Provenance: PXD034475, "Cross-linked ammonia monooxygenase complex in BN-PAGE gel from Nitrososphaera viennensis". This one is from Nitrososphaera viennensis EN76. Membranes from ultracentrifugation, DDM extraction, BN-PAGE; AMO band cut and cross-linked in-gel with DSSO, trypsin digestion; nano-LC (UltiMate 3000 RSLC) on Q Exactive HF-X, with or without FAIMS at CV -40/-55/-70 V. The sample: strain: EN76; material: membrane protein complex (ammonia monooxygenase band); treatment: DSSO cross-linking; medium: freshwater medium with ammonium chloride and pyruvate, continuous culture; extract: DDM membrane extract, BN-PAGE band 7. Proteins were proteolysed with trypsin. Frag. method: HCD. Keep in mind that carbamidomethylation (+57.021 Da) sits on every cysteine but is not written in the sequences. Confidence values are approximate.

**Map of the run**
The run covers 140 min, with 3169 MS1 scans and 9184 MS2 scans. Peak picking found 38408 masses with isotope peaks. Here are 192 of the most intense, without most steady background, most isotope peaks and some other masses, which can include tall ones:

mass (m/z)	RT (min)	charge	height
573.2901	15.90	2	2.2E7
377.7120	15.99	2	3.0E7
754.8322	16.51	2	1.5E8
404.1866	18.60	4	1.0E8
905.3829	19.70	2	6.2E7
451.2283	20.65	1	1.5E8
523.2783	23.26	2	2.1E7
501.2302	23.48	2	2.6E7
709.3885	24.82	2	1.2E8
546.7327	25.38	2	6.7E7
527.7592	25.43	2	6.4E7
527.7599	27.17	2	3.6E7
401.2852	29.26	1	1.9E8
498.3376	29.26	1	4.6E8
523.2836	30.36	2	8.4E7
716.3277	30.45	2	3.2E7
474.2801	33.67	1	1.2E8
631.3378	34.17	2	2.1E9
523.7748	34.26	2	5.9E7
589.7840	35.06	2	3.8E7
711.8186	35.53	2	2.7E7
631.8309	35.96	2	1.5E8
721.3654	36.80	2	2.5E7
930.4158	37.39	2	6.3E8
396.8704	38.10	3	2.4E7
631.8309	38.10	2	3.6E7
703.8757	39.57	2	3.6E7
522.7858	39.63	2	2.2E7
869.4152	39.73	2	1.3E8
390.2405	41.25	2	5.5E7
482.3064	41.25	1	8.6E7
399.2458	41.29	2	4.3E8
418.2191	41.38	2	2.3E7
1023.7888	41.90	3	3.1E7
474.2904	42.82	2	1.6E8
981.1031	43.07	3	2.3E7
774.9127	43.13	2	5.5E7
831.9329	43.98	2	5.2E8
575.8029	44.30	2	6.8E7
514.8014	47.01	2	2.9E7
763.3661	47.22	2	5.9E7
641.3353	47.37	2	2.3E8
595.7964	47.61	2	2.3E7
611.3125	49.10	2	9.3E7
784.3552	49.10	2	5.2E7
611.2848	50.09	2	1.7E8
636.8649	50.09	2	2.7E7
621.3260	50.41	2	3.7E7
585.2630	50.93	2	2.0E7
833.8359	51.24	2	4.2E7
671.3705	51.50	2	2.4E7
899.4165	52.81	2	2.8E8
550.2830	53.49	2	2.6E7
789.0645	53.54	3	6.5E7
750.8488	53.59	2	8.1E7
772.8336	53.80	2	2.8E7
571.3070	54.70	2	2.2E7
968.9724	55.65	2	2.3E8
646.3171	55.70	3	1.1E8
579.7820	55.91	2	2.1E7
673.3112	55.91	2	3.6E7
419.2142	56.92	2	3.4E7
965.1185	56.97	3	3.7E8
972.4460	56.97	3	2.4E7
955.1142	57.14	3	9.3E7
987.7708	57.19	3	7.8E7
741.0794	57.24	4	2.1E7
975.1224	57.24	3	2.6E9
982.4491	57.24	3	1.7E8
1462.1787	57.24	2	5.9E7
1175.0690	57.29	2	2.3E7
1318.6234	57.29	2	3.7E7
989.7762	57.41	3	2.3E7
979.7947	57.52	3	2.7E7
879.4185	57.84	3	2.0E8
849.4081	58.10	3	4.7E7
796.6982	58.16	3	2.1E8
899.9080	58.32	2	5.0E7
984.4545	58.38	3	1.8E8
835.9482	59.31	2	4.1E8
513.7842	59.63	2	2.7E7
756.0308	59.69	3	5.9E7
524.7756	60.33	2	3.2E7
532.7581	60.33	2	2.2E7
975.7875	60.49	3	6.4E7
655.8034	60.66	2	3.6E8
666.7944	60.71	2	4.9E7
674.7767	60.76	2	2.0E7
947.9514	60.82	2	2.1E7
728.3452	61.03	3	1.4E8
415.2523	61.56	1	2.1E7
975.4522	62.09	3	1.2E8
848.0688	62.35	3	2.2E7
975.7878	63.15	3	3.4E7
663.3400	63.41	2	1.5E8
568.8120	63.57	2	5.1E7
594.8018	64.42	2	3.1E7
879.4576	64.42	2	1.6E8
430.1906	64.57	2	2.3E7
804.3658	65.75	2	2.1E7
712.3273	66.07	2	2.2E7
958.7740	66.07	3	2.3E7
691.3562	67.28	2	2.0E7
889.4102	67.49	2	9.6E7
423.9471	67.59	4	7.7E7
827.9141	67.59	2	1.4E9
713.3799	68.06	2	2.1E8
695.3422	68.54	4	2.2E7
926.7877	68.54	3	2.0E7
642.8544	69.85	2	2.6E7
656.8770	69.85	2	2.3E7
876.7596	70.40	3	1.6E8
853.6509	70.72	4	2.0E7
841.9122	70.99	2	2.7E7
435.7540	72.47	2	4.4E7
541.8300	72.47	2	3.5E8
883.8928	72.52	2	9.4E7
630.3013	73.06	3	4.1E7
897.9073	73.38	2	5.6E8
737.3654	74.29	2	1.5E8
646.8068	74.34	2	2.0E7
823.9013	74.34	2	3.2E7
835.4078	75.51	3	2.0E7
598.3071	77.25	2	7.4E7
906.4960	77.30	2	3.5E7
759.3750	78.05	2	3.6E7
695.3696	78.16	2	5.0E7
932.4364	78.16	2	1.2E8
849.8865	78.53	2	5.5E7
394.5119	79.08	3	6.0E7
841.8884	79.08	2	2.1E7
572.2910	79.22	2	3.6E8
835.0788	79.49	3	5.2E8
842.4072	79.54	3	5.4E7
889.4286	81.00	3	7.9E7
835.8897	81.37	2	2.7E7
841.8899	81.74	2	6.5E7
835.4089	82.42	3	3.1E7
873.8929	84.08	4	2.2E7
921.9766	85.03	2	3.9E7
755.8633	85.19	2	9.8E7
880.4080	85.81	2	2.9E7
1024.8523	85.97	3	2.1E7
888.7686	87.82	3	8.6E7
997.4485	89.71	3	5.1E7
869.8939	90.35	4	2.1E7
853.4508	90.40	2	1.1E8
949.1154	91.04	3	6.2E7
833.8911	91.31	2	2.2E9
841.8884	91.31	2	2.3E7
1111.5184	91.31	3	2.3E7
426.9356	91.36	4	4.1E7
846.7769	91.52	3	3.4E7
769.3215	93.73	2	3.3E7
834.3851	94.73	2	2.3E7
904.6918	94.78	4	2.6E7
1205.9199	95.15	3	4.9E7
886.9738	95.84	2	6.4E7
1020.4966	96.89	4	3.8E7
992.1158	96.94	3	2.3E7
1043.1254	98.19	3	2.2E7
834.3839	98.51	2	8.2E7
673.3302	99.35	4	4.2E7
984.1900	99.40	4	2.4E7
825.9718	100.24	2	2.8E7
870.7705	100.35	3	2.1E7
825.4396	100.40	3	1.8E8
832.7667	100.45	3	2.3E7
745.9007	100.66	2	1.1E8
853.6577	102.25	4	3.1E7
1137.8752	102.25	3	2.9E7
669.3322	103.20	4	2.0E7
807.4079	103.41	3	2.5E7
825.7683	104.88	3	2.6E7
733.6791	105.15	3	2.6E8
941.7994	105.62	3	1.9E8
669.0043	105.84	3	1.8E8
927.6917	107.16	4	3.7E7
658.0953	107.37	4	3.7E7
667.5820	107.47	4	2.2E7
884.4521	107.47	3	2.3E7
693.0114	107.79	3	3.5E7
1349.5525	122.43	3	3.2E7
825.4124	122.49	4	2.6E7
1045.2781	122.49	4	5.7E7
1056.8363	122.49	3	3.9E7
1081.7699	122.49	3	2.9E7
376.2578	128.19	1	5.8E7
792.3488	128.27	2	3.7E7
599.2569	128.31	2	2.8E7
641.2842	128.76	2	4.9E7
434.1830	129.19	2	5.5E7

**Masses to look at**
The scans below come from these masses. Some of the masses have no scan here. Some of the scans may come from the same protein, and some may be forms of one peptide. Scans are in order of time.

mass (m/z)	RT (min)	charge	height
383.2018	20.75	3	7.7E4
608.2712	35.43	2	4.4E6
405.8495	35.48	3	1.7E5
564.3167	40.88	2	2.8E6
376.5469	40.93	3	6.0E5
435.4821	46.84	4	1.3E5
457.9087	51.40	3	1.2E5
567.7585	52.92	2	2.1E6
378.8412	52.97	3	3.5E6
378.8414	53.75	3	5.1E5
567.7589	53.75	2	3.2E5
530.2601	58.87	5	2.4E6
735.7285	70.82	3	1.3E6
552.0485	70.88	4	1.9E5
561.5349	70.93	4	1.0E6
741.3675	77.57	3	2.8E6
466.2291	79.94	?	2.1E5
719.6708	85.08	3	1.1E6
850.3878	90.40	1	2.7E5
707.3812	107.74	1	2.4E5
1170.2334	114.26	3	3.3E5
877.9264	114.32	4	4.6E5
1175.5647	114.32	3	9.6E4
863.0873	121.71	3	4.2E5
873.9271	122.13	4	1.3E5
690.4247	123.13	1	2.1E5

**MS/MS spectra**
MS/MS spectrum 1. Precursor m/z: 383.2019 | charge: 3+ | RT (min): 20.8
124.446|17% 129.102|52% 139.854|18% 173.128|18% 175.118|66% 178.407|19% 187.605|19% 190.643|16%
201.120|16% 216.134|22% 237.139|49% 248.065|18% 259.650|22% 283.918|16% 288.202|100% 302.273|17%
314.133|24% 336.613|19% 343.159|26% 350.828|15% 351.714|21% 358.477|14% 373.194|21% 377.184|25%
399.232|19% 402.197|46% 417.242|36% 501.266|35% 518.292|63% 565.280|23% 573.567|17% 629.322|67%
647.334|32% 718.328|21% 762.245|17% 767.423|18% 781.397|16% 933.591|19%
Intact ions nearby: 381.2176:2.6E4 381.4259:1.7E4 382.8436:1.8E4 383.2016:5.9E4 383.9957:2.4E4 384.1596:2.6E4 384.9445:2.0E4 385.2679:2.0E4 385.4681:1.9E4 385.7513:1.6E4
Marked peaks: 175.118: y1; 288.202: y2; 417.242: y3; 518.292: y4; 259.650: y4 2+; 647.334: y5; 216.134: b2; 402.197: b4; 501.266: b5; 399.232: y3-H2O; 629.322: y5-H2O; 314.133: b3-NH3
Possible sequences:
  SKDAVETEIR (almost certain, 99%)
Protein: Putative Patatin-like phospholipase (NVIE_001780, A0A060HL95)

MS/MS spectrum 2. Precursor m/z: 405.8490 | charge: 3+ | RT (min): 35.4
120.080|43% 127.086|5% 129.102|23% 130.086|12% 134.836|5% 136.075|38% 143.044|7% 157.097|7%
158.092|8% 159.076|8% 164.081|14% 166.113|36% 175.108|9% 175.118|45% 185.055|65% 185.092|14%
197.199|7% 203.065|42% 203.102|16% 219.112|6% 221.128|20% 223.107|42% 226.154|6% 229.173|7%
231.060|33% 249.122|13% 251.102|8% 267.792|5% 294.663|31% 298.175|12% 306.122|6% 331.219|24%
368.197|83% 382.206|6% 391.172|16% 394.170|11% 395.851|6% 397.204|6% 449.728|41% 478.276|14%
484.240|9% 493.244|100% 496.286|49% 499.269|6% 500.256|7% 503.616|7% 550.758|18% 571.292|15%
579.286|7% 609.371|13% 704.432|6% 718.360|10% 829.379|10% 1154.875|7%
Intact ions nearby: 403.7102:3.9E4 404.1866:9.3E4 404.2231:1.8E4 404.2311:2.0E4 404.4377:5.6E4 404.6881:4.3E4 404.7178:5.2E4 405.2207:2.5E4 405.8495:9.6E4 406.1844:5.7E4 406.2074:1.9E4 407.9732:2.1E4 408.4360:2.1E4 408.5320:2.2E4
Marked peaks: 175.118: y1; 331.219: y2; 166.113: y2 2+; 294.663: y5 2+; 368.197: y6 2+; 449.728: y7 2+; 493.244: y8 2+; 550.758: y9 2+; 231.060: b2; 158.092: y1-NH3; 499.269: y4-H2O; 500.256: y4-NH3; 571.292: y5-NH3; 718.360: y6-NH3; 484.240: y8-H2O 2+; 203.065: a2; 219.112: internal FA; 223.107: internal SY-CO; 251.102: internal SY; 120.080: immonium F; 136.075: immonium Y
Possible sequences:
  DDSYFAADRR (almost certain, 99%)
Protein: Uncharacterized protein (NVIE_013950, A0A060HK17)

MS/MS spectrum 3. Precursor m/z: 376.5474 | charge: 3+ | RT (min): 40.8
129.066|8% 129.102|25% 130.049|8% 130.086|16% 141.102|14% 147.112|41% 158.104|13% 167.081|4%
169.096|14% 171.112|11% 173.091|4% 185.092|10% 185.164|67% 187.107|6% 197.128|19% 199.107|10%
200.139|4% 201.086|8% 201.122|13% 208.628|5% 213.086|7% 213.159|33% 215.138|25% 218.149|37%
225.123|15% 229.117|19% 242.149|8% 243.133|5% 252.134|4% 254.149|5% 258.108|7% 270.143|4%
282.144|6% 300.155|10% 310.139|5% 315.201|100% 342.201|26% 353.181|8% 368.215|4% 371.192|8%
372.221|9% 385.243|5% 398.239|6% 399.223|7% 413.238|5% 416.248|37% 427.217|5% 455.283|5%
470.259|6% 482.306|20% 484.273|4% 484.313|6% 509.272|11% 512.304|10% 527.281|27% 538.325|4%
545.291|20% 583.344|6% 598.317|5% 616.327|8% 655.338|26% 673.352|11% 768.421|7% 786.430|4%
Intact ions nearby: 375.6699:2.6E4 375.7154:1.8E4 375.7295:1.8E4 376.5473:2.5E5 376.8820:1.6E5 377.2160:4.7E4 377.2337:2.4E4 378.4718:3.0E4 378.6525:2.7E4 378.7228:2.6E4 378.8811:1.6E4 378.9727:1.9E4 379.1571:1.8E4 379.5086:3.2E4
Marked peaks: 147.112: y1; 218.149: y2; 315.201: y3; 158.104: y3 2+; 416.248: y4; 208.628: y4 2+; 545.291: y5; 616.327: y6; 673.352: y7; 786.430: y8; 213.159: b2; 342.201: b3; 455.283: b4; 512.304: b5; 583.344: b6; 129.102: y1-H2O; 130.086: y1-NH3; 200.139: y2-H2O; 201.122: y2-NH3; 398.239: y4-H2O; 399.223: y4-NH3; 527.281: y5-H2O; 598.317: y6-H2O; 300.155: y6-NH3 2+; 655.338: y7-H2O; 768.421: y8-H2O; 185.164: a2; 484.313: a5; 129.066: internal GA; 141.102: internal PA-CO; 169.096: internal PA; 171.112: internal LG; 173.091: internal AE-CO; 199.107: internal TP; 201.086: internal AE; 215.138: internal EL-CO; 225.123: internal EL-H2O; 229.117: internal VE; 242.149: internal LGA; 243.133: internal EL; 252.134: internal TPA-H2O; 258.108: internal GAE; 270.143: internal TPA; 371.192: internal ELGA
Possible sequences:
  LVELGAETPAK (almost certain, 99%)
Protein: Ammonia monooxygenase, subunit C (amoC6, A0A060HNS7)

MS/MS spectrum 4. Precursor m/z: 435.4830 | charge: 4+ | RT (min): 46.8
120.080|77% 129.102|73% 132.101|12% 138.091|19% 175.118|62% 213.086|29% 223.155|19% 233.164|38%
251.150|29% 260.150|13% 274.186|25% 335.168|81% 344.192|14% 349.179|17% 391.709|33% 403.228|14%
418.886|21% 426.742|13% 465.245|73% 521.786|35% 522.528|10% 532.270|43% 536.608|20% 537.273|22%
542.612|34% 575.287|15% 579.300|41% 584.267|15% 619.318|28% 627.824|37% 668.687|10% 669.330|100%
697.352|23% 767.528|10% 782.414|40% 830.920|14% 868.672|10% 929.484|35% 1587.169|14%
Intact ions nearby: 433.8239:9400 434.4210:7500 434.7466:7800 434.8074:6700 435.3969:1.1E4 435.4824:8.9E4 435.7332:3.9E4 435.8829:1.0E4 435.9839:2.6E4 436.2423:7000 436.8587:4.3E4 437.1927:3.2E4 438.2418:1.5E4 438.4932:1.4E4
Marked peaks: 175.118: y1; 274.186: y2; 403.228: y3; 532.270: y4; 669.330: y5; 335.168: y5 2+; 782.414: y6; 391.709: y6 2+; 929.484: y7; 465.245: y7 2+; 521.786: y8 2+; 579.300: y9 2+; 627.824: y10 2+; 418.886: y10 3+; 542.612: y13 3+; 697.352: b6; 349.179: b6 2+; 619.318: y10-NH3 2+; 213.086: internal PD; 223.155: internal IH-CO; 251.150: internal IH; 120.080: immonium F
Possible sequences:
  IKNEPDIFIHEEVR (almost certain, 99%)
Protein: Peptidase (NVIE_027700, A0A060HUE1)

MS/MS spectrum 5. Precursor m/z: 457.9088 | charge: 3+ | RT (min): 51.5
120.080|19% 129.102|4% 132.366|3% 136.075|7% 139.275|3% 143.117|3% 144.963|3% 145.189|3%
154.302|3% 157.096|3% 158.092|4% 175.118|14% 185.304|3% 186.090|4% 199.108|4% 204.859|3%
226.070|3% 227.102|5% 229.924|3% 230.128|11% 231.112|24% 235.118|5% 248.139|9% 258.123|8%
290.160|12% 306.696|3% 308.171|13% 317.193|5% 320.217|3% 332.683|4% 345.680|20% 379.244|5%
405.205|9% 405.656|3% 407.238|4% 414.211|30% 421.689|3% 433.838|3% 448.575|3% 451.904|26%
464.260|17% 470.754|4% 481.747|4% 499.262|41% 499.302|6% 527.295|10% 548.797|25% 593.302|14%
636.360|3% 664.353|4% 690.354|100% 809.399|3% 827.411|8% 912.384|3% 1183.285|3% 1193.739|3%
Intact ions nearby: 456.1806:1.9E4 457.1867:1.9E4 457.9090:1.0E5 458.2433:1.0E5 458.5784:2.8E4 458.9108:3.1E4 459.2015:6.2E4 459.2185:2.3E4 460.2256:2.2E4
Marked peaks: 175.118: y1; 317.193: y3; 464.260: y4; 593.302: y5; 690.354: y6; 345.680: y6 2+; 827.411: y7; 414.211: y7 2+; 470.754: y8 2+; 499.262: y9 2+; 548.797: y10 2+; 158.092: y1-NH3; 809.399: y7-H2O; 405.205: y7-H2O 2+; 258.123: b2-H2O; 527.295: b5-H2O; 664.353: b6-H2O; 332.683: b6-H2O 2+; 248.139: a2; 451.904: precursor-H2O 3+; 129.102: internal VG-CO; 157.096: internal VG; 199.108: internal PE-CO; 227.102: internal PE; 235.118: internal HP; 308.171: internal GIH; 407.238: internal VGIH; 120.080: immonium F
Possible sequences:
  QFVGIHPEFAAR (almost certain, 99%)
Protein: Putative TatD-like deoxyribonuclease (NVIE_010160, A0A060HPW8)

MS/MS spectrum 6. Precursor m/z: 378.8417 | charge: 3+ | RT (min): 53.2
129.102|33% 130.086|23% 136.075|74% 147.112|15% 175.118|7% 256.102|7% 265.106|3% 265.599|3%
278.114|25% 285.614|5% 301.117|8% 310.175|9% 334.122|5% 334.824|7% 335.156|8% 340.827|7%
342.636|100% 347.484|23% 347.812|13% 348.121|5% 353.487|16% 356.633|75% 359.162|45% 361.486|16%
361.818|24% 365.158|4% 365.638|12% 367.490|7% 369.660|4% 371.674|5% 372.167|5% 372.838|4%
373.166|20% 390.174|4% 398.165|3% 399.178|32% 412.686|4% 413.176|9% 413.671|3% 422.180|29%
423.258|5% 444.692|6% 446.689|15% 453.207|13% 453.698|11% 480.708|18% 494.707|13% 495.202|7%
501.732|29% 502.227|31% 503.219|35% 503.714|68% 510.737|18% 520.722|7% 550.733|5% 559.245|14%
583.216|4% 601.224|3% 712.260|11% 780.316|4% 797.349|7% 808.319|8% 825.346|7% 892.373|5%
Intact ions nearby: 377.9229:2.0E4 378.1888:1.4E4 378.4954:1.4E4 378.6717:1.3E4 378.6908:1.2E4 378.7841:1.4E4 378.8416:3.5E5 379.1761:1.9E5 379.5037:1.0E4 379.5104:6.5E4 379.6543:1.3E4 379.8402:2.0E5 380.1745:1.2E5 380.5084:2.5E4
Marked peaks: 147.112: y1; 310.175: y2; 423.258: y3; 510.737: y8 2+; 340.827: y8 3+; 712.260: b6; 825.346: b7; 129.102: y1-H2O; 130.086: y1-NH3; 371.674: y6-H2O 2+; 372.167: y6-NH3 2+; 453.207: y7-H2O 2+; 453.698: y7-NH3 2+; 501.732: y8-H2O 2+; 502.227: y8-NH3 2+; 808.319: b7-NH3; 797.349: a7; 372.838: precursor-H2O 3+; 373.166: precursor-NH3 3+; 136.075: immonium Y
Possible sequences:
  NPYVAELYK with a calcium ion in place of two protons (+37.947 Da) (unlocalised) (highly likely, 90%)
Protein: Ammonia monooxygenase, subunit C (amoC6, A0A060HNS7)

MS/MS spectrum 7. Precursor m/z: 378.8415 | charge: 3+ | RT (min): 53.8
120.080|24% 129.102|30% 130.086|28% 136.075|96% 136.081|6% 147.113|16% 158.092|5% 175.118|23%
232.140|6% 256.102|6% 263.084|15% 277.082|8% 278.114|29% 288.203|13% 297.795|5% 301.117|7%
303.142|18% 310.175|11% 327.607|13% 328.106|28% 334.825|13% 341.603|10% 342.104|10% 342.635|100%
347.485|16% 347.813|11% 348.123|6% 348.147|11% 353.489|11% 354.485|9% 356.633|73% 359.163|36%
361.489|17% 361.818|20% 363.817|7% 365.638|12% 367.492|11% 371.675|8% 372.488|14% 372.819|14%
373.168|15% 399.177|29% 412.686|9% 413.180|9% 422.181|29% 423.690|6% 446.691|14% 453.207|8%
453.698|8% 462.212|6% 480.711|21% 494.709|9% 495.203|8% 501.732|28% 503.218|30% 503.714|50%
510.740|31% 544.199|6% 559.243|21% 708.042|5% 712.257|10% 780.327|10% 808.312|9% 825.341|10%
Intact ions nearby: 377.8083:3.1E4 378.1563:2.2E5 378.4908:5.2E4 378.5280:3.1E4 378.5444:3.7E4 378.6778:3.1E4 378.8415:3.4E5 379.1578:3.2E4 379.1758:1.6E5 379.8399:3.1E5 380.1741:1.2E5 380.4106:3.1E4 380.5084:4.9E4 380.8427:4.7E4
Same precursor as scan 6. Shared peaks include that scan's b6, b7, y1, y2 and y8 2+.
Marked peaks: 147.113: y1; 310.175: y2; 462.212: y7 2+; 510.740: y8 2+; 712.257: b6; 825.341: b7; 129.102: y1-H2O; 130.086: y1-NH3; 371.675: y6-H2O 2+; 453.207: y7-H2O 2+; 453.698: y7-NH3 2+; 501.732: y8-H2O 2+; 808.312: b7-NH3; 373.168: precursor-NH3 3+; 136.075: immonium Y
Possible sequences:
  NPYVAELYK with a calcium ion in place of two protons (+37.947 Da) (unlocalised) (highly likely, 90%)
Protein: Ammonia monooxygenase, subunit C (amoC6, A0A060HNS7)

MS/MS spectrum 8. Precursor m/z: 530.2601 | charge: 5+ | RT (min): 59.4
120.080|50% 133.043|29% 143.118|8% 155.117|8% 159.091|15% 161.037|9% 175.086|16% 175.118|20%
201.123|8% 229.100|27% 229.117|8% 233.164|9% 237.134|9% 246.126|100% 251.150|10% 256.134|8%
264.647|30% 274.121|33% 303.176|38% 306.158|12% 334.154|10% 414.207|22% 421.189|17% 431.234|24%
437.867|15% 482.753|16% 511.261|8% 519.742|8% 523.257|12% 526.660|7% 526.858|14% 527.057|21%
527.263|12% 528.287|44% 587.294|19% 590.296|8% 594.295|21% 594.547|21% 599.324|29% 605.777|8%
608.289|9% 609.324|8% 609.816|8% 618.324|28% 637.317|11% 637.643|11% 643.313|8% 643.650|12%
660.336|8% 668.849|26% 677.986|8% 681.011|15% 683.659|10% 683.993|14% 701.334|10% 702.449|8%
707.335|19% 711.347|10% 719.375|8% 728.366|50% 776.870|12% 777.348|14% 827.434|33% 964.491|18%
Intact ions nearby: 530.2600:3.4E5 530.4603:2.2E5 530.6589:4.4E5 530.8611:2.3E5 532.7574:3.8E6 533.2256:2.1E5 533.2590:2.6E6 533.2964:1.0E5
Marked peaks: 175.118: y1; 303.176: y2; 431.234: y3; 528.287: y4; 264.647: y4 2+; 599.324: y5; 728.366: y6; 827.434: y7; 964.491: y8; 482.753: y8 2+; 618.324: y11 2+; 668.849: y12 2+; 719.375: y13 2+; 643.313: y17 3+; 681.011: y18 3+; 274.121: b2; 421.189: b3; 605.777: b9 2+; 437.867: b10 3+; 683.659: b17 3+; 707.335: b18 3+; 414.207: y3-NH3; 511.261: y4-NH3; 256.134: y4-NH3 2+; 609.324: y11-H2O 2+; 609.816: y11-NH3 2+; 660.336: y12-NH3 2+; 133.043: a1; 246.126: a2; 526.660: precursor-H2O 5+; 526.858: precursor-NH3 5+; 201.123: internal VE-CO; 229.117: internal VE; 237.134: internal HV; 251.150: internal LH; 306.158: internal FW-CO; 334.154: internal FW; 120.080: immonium F; 159.091: immonium W; 527.057: precursor-NH3 5+ isotope; 527.263: precursor-NH3 5+ 2nd isotope; 643.650: y17 3+ isotope; 683.993: b17 3+ isotope
Possible sequences:
  CLFWLHTHDTTGTIHVEAPQQR (almost certain, 99%)
Protein: Uncharacterized protein (NVIE_013950, A0A060HK17)

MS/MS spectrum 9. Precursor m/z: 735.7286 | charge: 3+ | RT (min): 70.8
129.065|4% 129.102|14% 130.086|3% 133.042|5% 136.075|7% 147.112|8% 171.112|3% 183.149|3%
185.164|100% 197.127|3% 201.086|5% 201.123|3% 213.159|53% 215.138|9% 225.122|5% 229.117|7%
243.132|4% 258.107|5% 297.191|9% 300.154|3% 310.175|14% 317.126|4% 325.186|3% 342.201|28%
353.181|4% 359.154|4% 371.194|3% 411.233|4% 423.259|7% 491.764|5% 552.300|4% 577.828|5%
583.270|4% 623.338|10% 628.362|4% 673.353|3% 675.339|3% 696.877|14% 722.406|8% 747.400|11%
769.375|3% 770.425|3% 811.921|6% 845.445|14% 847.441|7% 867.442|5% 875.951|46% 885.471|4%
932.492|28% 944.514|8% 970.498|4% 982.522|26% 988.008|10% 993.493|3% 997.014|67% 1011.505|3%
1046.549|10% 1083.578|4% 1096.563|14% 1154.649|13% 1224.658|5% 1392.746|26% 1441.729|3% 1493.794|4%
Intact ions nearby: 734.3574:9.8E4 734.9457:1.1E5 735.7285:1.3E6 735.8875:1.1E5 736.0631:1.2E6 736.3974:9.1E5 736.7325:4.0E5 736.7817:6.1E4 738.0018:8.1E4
Against scan 3, the neutral mass is about 1077.54 Da heavier. Shared peaks include that scan's b2, b3 and y1. Moved by the same mass, divided by the ion's charge: that scan's y3 to 1392.746 (y12 here), y3 2+ to 696.877 (y12 2+ here), y4 to 1493.794 (y13 here), y4 2+ to 747.400 (y13 2+ here).
Marked peaks: 147.112: y1; 310.175: y2; 423.259: y3; 552.300: y4; 623.338: y5; 722.406: y6; 885.471: y7; 982.522: y8; 491.764: y8 2+; 1096.563: y9; 1224.658: y10; 1392.746: y12; 696.877: y12 2+; 1493.794: y13; 747.400: y13 2+; 811.921: y14 2+; 847.441: y15 2+; 875.951: y16 2+; 932.492: y17 2+; 997.014: y18 2+; 1046.549: y19 2+; 213.159: b2; 342.201: b3; 129.102: y1-H2O; 130.086: y1-NH3; 867.442: y16-NH3 2+; 988.008: y18-H2O 2+; 185.164: a2; 129.065: internal GA; 171.112: internal LG; 201.086: internal AE; 201.123: internal VE-CO; 215.138: internal EL-CO; 225.122: internal EL-H2O; 229.117: internal VE; 243.132: internal EL; 258.107: internal GAE; 297.191: internal PAK; 300.154: internal ELG; 359.154: internal GAET; 411.233: internal PAKN; 673.353: internal PYVAEL; 136.075: immonium Y
Possible sequences:
  LVELGAETPAKNPYVAELYK (almost certain, 99%)
Protein: Ammonia monooxygenase, subunit C (amoC6, A0A060HNS7)

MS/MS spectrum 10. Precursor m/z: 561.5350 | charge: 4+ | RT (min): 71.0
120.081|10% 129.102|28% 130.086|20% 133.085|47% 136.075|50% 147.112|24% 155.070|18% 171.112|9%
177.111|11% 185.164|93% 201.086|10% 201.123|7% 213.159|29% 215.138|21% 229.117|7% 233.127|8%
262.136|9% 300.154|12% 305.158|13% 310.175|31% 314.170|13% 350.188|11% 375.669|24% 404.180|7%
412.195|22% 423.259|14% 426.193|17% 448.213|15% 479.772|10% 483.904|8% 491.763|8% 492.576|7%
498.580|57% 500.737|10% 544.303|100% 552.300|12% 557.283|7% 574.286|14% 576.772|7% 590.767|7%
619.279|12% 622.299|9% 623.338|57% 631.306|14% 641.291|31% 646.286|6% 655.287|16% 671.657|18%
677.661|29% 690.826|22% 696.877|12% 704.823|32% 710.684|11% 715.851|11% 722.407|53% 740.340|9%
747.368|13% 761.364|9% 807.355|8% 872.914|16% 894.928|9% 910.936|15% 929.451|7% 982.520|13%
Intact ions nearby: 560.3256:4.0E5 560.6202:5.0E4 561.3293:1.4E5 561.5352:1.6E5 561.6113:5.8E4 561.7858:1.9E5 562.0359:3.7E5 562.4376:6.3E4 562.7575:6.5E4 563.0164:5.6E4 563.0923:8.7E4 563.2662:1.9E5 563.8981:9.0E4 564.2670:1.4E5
Against scan 9, the neutral mass is about 37.95 Da heavier. Shared peaks include scan 9's y2, y3, y4, y5, y6, y8, y8 2+ and y12 2+. Shifted by that mass, divided by the ion's charge: that scan's y16 2+ to 894.928.
Marked peaks: 147.112: y1; 310.175: y2; 423.259: y3; 552.300: y4; 623.338: y5; 722.407: y6; 982.520: y8; 491.763: y8 2+; 696.877: y12 2+; 894.928: y16 2+; 677.661: y18 3+; 710.684: y19 3+; 213.159: b2; 574.286: b11 2+; 631.306: b12 2+; 761.364: b14 2+; 910.936: b17 2+; 129.102: y1-H2O; 130.086: y1-NH3; 622.299: b12-H2O 2+; 185.164: a2; 557.283: precursor-NH3 4+; 171.112: internal LG; 201.086: internal AE; 201.123: internal VE-CO; 229.117: internal VE; 300.154: internal ELG; 314.170: internal AEL; 136.075: immonium Y
Possible sequences:
  LVELGAETPAKNPYVAELYK with a calcium ion in place of two protons (+37.947 Da); the site is not settled (highly likely, 90%)
Protein: Ammonia monooxygenase, subunit C (amoC6, A0A060HNS7)

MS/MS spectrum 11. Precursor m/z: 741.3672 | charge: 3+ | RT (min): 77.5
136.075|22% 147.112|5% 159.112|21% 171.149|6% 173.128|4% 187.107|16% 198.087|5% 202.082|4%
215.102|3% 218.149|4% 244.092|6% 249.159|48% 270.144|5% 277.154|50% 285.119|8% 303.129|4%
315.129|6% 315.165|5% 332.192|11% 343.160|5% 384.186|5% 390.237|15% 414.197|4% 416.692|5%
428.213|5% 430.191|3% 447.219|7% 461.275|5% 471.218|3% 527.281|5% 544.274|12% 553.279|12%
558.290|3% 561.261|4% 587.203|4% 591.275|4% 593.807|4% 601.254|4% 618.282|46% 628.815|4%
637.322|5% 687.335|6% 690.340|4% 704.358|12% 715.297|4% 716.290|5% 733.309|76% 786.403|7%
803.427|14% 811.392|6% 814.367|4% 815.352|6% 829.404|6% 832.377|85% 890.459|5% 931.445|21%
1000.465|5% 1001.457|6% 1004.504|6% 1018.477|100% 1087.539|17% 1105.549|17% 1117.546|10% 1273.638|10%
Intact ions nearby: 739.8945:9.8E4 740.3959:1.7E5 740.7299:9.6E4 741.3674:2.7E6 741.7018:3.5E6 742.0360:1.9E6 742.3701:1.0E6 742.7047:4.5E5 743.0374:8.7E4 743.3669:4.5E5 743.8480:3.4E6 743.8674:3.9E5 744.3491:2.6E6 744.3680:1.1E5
Marked peaks: 147.112: y1; 218.149: y2; 332.192: y3; 447.219: y4; 561.261: y5; 618.282: y6; 733.309: y7; 832.377: y8; 416.692: y8 2+; 931.445: y9; 1018.477: y10; 1117.546: y11; 277.154: b2; 390.237: b3; 461.275: b4; 704.358: b6; 803.427: b7; 890.459: b8; 1004.504: b9; 1105.549: b10; 315.165: y3-NH3; 430.191: y4-NH3; 601.254: y6-NH3; 715.297: y7-H2O; 814.367: y8-H2O; 815.352: y8-NH3; 1000.465: y10-H2O; 1001.457: y10-NH3; 558.290: b5-NH3; 687.335: b6-NH3; 786.403: b7-NH3; 1087.539: b10-H2O; 1273.638: b12-H2O; 249.159: a2; 159.112: internal VS-CO; 187.107: internal VS; 202.082: internal SN; 215.102: internal VD; 244.092: internal NE; 285.119: internal SNT-H2O; 303.129: internal SNT; 315.129: internal ANE; 343.160: internal NEV; 414.197: internal ANEV; 428.213: internal LANE; 136.075: immonium Y
Possible sequences:
  IYLANEVSNTVSVVDGNDNAK (almost certain, 99%)
Protein: 40-residue YVTN family beta-propeller repeat protein (NVIE_012200, A0A060HIV7)

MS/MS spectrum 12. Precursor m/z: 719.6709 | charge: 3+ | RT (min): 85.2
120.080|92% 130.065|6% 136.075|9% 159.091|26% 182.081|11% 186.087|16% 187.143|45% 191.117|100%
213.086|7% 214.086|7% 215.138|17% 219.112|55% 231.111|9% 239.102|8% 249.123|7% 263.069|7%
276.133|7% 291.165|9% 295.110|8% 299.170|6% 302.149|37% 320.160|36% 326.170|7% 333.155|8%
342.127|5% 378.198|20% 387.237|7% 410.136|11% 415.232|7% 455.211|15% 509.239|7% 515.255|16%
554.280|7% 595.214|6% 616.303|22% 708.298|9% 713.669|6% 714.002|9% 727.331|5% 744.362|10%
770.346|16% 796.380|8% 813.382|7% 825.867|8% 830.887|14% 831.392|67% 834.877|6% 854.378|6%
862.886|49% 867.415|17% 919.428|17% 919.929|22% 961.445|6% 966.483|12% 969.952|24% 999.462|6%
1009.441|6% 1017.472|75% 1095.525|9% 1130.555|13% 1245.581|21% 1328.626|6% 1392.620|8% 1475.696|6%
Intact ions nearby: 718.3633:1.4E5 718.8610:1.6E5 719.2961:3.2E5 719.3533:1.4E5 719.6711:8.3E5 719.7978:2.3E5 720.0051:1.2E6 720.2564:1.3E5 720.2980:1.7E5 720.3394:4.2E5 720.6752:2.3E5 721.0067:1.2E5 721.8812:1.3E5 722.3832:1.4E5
Marked peaks: 291.165: y3; 378.198: y4; 515.255: y5; 616.303: y6; 744.362: y7; 831.392: y8; 1017.472: y9; 509.239: y9 2+; 1130.555: y10; 1245.581: y11; 1392.620: y12; 770.346: y13 2+; 862.886: y15 2+; 919.428: y16 2+; 969.952: y17 2+; 219.112: b2; 320.160: b3; 727.331: y7-NH3; 813.382: y8-H2O; 999.462: y9-H2O; 1328.626: y12-CH4SO; 1475.696: y13-CH4SO; 825.867: y14-NH3 2+; 830.887: y15-CH4SO 2+; 854.378: y15-NH3 2+; 961.445: y17-NH3 2+; 302.149: b3-H2O; 415.232: b4-H2O; 1009.441: b9-H2O; 191.117: a2; 713.669: precursor-H2O 3+; 714.002: precursor-NH3 3+; 186.087: internal GQ; 187.143: internal TL-CO; 215.138: internal TL; 231.111: internal FT-H2O; 249.123: internal FT; 263.069: internal M[+15.9949]D; 276.133: internal QF; 295.110: internal FM[+15.9949]; 299.170: internal LGQ; 333.155: internal GQF; 410.136: internal FM[+15.9949]D; 120.080: immonium F; 159.091: immonium W; 919.929: y16 2+ isotope
Possible sequences:
  AFTLGQFM[+15.9949]DIWSQTHSGSK (almost certain, 99%)
Protein: Uncharacterized protein (NVIE_013950, A0A060HK17)

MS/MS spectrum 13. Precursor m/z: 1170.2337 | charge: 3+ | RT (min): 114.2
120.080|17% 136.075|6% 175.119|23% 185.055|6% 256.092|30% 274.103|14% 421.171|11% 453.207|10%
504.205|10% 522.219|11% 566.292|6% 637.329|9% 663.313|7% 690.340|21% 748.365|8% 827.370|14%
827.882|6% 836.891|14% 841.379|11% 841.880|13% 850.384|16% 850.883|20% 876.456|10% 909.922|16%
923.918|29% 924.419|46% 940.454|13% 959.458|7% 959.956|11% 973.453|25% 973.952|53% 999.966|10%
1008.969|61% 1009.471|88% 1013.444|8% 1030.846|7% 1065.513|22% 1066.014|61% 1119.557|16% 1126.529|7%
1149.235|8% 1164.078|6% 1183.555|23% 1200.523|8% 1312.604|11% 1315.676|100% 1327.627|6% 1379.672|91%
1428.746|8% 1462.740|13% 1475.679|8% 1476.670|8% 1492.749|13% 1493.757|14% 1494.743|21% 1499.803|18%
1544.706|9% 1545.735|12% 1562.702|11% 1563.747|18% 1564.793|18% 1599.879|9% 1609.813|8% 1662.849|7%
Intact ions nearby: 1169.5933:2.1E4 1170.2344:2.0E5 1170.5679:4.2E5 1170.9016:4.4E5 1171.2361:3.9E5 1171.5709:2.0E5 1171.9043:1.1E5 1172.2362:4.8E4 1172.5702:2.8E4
Marked peaks: 175.119: y1; 453.207: y3; 566.292: y4; 637.329: y5; 940.454: y8; 1126.529: y9; 1183.555: y10; 1379.672: y12; 690.340: y12 2+; 1492.749: y13; 1662.849: y15; 274.103: b3; 421.171: b4; 522.219: b5; 827.370: b8; 1013.444: b9; 1312.604: b11; 1475.679: b12; 1562.702: b13; 850.384: b14 2+; 923.918: b15 2+; 973.453: b16 2+; 1008.969: b17 2+; 1065.513: b18 2+; 876.456: y8-CH4SO; 1119.557: y10-CH4SO; 1315.676: y12-CH4SO; 1499.803: y14-CH4SO; 185.055: b2-H2O; 256.092: b3-H2O; 504.205: b5-H2O; 841.379: b14-H2O 2+; 999.966: b17-H2O 2+; 120.080: immonium F; 136.075: immonium Y; 841.880: b14-H2O 2+ isotope; 850.883: b14 2+ isotope; 924.419: b15 2+ isotope; 973.952: b16 2+ isotope; 1009.471: b17 2+ isotope; 1476.670: b12 isotope; 1493.757: y13 isotope
Possible sequences:
  DSAFTPAHWWLYSHFVALPVGWGM[+15.9949]VAIYDR (almost certain, 99%)
Protein: Ammonia monooxygenase, subunit C (amoC6, A0A060HNS7)

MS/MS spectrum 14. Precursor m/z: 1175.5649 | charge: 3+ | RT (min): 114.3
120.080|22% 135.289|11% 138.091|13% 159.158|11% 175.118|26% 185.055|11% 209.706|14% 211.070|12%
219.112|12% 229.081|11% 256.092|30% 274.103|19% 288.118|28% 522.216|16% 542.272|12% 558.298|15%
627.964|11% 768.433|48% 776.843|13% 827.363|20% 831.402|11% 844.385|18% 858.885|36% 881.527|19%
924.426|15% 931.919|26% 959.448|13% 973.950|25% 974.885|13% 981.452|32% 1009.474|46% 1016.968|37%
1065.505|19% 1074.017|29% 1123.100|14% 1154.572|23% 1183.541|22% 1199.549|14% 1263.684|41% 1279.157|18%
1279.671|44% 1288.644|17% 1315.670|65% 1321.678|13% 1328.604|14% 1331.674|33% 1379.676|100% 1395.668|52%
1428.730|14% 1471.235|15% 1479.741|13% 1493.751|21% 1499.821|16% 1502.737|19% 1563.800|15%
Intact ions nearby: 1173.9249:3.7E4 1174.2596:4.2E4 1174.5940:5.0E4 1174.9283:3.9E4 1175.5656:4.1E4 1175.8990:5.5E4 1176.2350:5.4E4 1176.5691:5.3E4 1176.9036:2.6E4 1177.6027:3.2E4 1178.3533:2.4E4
Marked peaks: 175.118: y1; 1183.541: y10; 1379.676: y12; 1563.800: y14; 274.103: b3; 522.216: b5; 827.363: b8; 1328.604: b11; 931.919: b15 2+; 981.452: b16 2+; 1016.968: b17 2+; 1315.670: y12-CH4SO; 185.055: b2-H2O; 256.092: b3-H2O; 120.080: immonium F
Possible sequences:
  DSAFTPAHW[+15.9949]WLYSHFVALPVGWGM[+15.9949]VAIYDR (less likely, 15%)
  DSAFTPAHWW[+15.9949]LYSHFVALPVGWGM[+15.9949]VAIYDR (less likely, 15%)
Protein: Ammonia monooxygenase, subunit C (amoC6, A0A060HNS7), if the peptide is right

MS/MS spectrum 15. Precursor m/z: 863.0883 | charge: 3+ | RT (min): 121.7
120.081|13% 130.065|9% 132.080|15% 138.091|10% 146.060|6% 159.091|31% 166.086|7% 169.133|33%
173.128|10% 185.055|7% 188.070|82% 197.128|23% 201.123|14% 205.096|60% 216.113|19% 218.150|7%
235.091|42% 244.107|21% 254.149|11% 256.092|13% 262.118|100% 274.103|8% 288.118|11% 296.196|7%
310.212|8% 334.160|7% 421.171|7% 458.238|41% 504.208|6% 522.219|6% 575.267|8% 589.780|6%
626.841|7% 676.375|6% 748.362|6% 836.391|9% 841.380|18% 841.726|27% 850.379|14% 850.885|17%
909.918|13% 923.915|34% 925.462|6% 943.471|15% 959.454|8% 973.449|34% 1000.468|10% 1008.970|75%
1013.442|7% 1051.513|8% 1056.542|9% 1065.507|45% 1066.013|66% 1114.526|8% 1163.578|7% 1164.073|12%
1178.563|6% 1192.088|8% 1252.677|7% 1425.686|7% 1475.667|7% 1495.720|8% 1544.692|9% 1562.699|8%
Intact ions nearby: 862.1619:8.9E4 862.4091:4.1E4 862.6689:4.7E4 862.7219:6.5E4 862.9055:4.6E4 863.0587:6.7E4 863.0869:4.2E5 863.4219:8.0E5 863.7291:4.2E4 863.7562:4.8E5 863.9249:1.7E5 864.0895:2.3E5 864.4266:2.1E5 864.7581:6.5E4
Relative to scan 13, this peptide measures about 921.44 Da lighter. The peaks in common include that scan's b9, b12, b13, b14 2+, b15 2+, b16 2+, b17 2+ and b18 2+. Shifted by that mass: that scan's y9 to 205.096 (y1 here), y10 to 262.118 (y2 here), y12 to 458.238 (y4 here).
Marked peaks: 205.096: y1; 262.118: y2; 458.238: y4; 274.103: b3; 421.171: b4; 522.219: b5; 1013.442: b9; 1475.667: b12; 1562.699: b13; 850.379: b14 2+; 923.915: b15 2+; 973.449: b16 2+; 1008.970: b17 2+; 1065.507: b18 2+; 1163.578: b20 2+; 1192.088: b21 2+; 244.107: y2-H2O; 185.055: b2-H2O; 256.092: b3-H2O; 504.208: b5-H2O; 1544.692: b13-H2O; 841.380: b14-H2O 2+; 169.133: internal PV-CO; 197.128: internal PV; 254.149: internal PVG; 310.212: internal LPV; 120.081: immonium F; 159.091: immonium W; 850.885: b14 2+ isotope; 1066.013: b18 2+ isotope; 1164.073: b20 2+ isotope
Possible sequences:
  DSAFTPAHWWLYSHFVALPVGW (almost certain, 99%)
Protein: Ammonia monooxygenase, subunit C (amoC6, A0A060HNS7)

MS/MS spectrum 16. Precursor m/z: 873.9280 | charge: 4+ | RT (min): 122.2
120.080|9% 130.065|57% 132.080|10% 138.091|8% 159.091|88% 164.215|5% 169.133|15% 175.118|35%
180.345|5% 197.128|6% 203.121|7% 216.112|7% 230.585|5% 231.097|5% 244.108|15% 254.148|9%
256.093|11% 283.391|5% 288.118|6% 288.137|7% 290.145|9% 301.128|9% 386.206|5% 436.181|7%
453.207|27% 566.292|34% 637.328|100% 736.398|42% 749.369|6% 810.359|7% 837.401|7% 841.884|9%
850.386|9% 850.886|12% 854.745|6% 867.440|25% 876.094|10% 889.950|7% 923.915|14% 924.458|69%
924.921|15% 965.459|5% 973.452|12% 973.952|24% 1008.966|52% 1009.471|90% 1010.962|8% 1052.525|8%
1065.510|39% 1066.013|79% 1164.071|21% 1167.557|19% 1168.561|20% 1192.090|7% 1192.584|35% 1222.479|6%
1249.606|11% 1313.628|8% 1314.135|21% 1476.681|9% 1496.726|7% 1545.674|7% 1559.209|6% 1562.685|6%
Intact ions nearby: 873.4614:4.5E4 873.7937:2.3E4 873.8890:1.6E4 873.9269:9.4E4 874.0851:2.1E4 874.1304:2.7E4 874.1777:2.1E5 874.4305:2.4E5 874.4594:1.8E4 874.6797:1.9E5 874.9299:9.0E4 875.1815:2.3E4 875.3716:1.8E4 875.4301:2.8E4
Against scan 13, the neutral mass is about 16.00 Da lighter. The peaks in common include scan 13's b15 2+, b16 2+, b17 2+, b18 2+, y1, y3, y4 and y5. Shifted by that mass: that scan's y8 to 924.458, y10 to 1167.557.
Marked peaks: 175.118: y1; 290.145: y2; 453.207: y3; 566.292: y4; 637.328: y5; 736.398: y6; 867.440: y7; 924.458: y8; 1167.557: y10; 850.386: b14 2+; 923.915: b15 2+; 973.452: b16 2+; 1008.966: b17 2+; 1065.510: b18 2+; 1192.090: b21 2+; 1313.628: b23 2+; 876.094: b23 3+; 436.181: y3-NH3; 1249.606: y11-NH3; 256.093: b3-H2O; 169.133: internal PV-CO; 197.128: internal PV; 216.112: internal GW-CO; 244.108: internal GW; 254.148: internal PVG; 288.137: internal GMV; 301.128: internal GWG; 120.080: immonium F; 159.091: immonium W; 850.886: b14 2+ isotope; 973.952: b16 2+ isotope; 1009.471: b17 2+ isotope; 1066.013: b18 2+ isotope; 1168.561: y10 isotope; 1314.135: b23 2+ isotope
Possible sequences:
  DSAFTPAHWWLYSHFVALPVGWGMVAIYDR (almost certain, 99%)
Protein: Ammonia monooxygenase, subunit C (amoC6, A0A060HNS7)

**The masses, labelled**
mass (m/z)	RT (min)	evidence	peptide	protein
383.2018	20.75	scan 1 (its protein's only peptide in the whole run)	SKDAVETEIR	Putative Patatin-like phospholipase (A0A060HL95) (rests on one peptide)
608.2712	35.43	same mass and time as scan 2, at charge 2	DDSYFAADRR	Uncharacterized protein (A0A060HK17)
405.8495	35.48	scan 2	DDSYFAADRR	Uncharacterized protein (A0A060HK17)
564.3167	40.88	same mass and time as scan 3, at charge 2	LVELGAETPAK	amoC6
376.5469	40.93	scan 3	LVELGAETPAK	amoC6
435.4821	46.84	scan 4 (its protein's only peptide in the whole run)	IKNEPDIFIHEEVR	Peptidase (A0A060HUE1) (rests on one peptide)
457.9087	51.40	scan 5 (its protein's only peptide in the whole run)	QFVGIHPEFAAR	Putative TatD-like deoxyribonuclease (A0A060HPW8) (rests on one peptide)
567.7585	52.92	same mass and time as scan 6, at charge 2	NPYVAELYK, carrying a calcium ion in place of two protons (+37.947 Da) at an undetermined site	amoC6
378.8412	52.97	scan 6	NPYVAELYK + a calcium ion in place of two protons (+37.947 Da) (site open)	amoC6
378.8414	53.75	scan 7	NPYVAELYK with a calcium ion in place of two protons (+37.947 Da) (unlocalised)	amoC6
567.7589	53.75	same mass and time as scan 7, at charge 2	NPYVAELYK with a calcium ion in place of two protons (+37.947 Da) (unlocalised)	amoC6
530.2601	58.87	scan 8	CLFWLHTHDTTGTIHVEAPQQR	Uncharacterized protein (A0A060HK17)
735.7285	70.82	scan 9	LVELGAETPAKNPYVAELYK	amoC6
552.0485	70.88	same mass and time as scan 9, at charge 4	LVELGAETPAKNPYVAELYK	amoC6
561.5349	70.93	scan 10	LVELGAETPAKNPYVAELYK, carrying a calcium ion in place of two protons (+37.947 Da) at an undetermined site	amoC6
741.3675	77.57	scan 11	IYLANEVSNTVSVVDGNDNAK	40-residue YVTN family beta-propeller repeat protein (A0A060HIV7)
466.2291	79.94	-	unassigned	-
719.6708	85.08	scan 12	AFTLGQFM[+15.9949]DIWSQTHSGSK	Uncharacterized protein (A0A060HK17)
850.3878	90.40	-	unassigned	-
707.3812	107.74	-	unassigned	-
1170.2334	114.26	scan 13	DSAFTPAHWWLYSHFVALPVGWGM[+15.9949]VAIYDR	amoC6
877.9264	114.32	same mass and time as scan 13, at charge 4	DSAFTPAHWWLYSHFVALPVGWGM[+15.9949]VAIYDR	amoC6
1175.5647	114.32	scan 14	DSAFTPAHW[+15.9949]WLYSHFVALPVGWGM[+15.9949]VAIYDR (only a guess)	amoC6, if the peptide is right
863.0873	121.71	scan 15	DSAFTPAHWWLYSHFVALPVGW	amoC6
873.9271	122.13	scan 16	DSAFTPAHWWLYSHFVALPVGWGMVAIYDR	amoC6
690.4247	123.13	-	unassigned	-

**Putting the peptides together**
- Scans 2, 8 and 12: 3 peptides of Uncharacterized protein (NVIE_013950, A0A060HK17). These scans cover residues 9-18 and 95-135 of its 190 residues.
- Scans 3, 6, 7, 9, 10, 13, 15 and 16: 5 peptides of Ammonia monooxygenase, subunit C (amoC6, A0A060HNS7). These scans cover residues 51-80 and 155-174 of its 187 residues. Scan 14 may belong here too.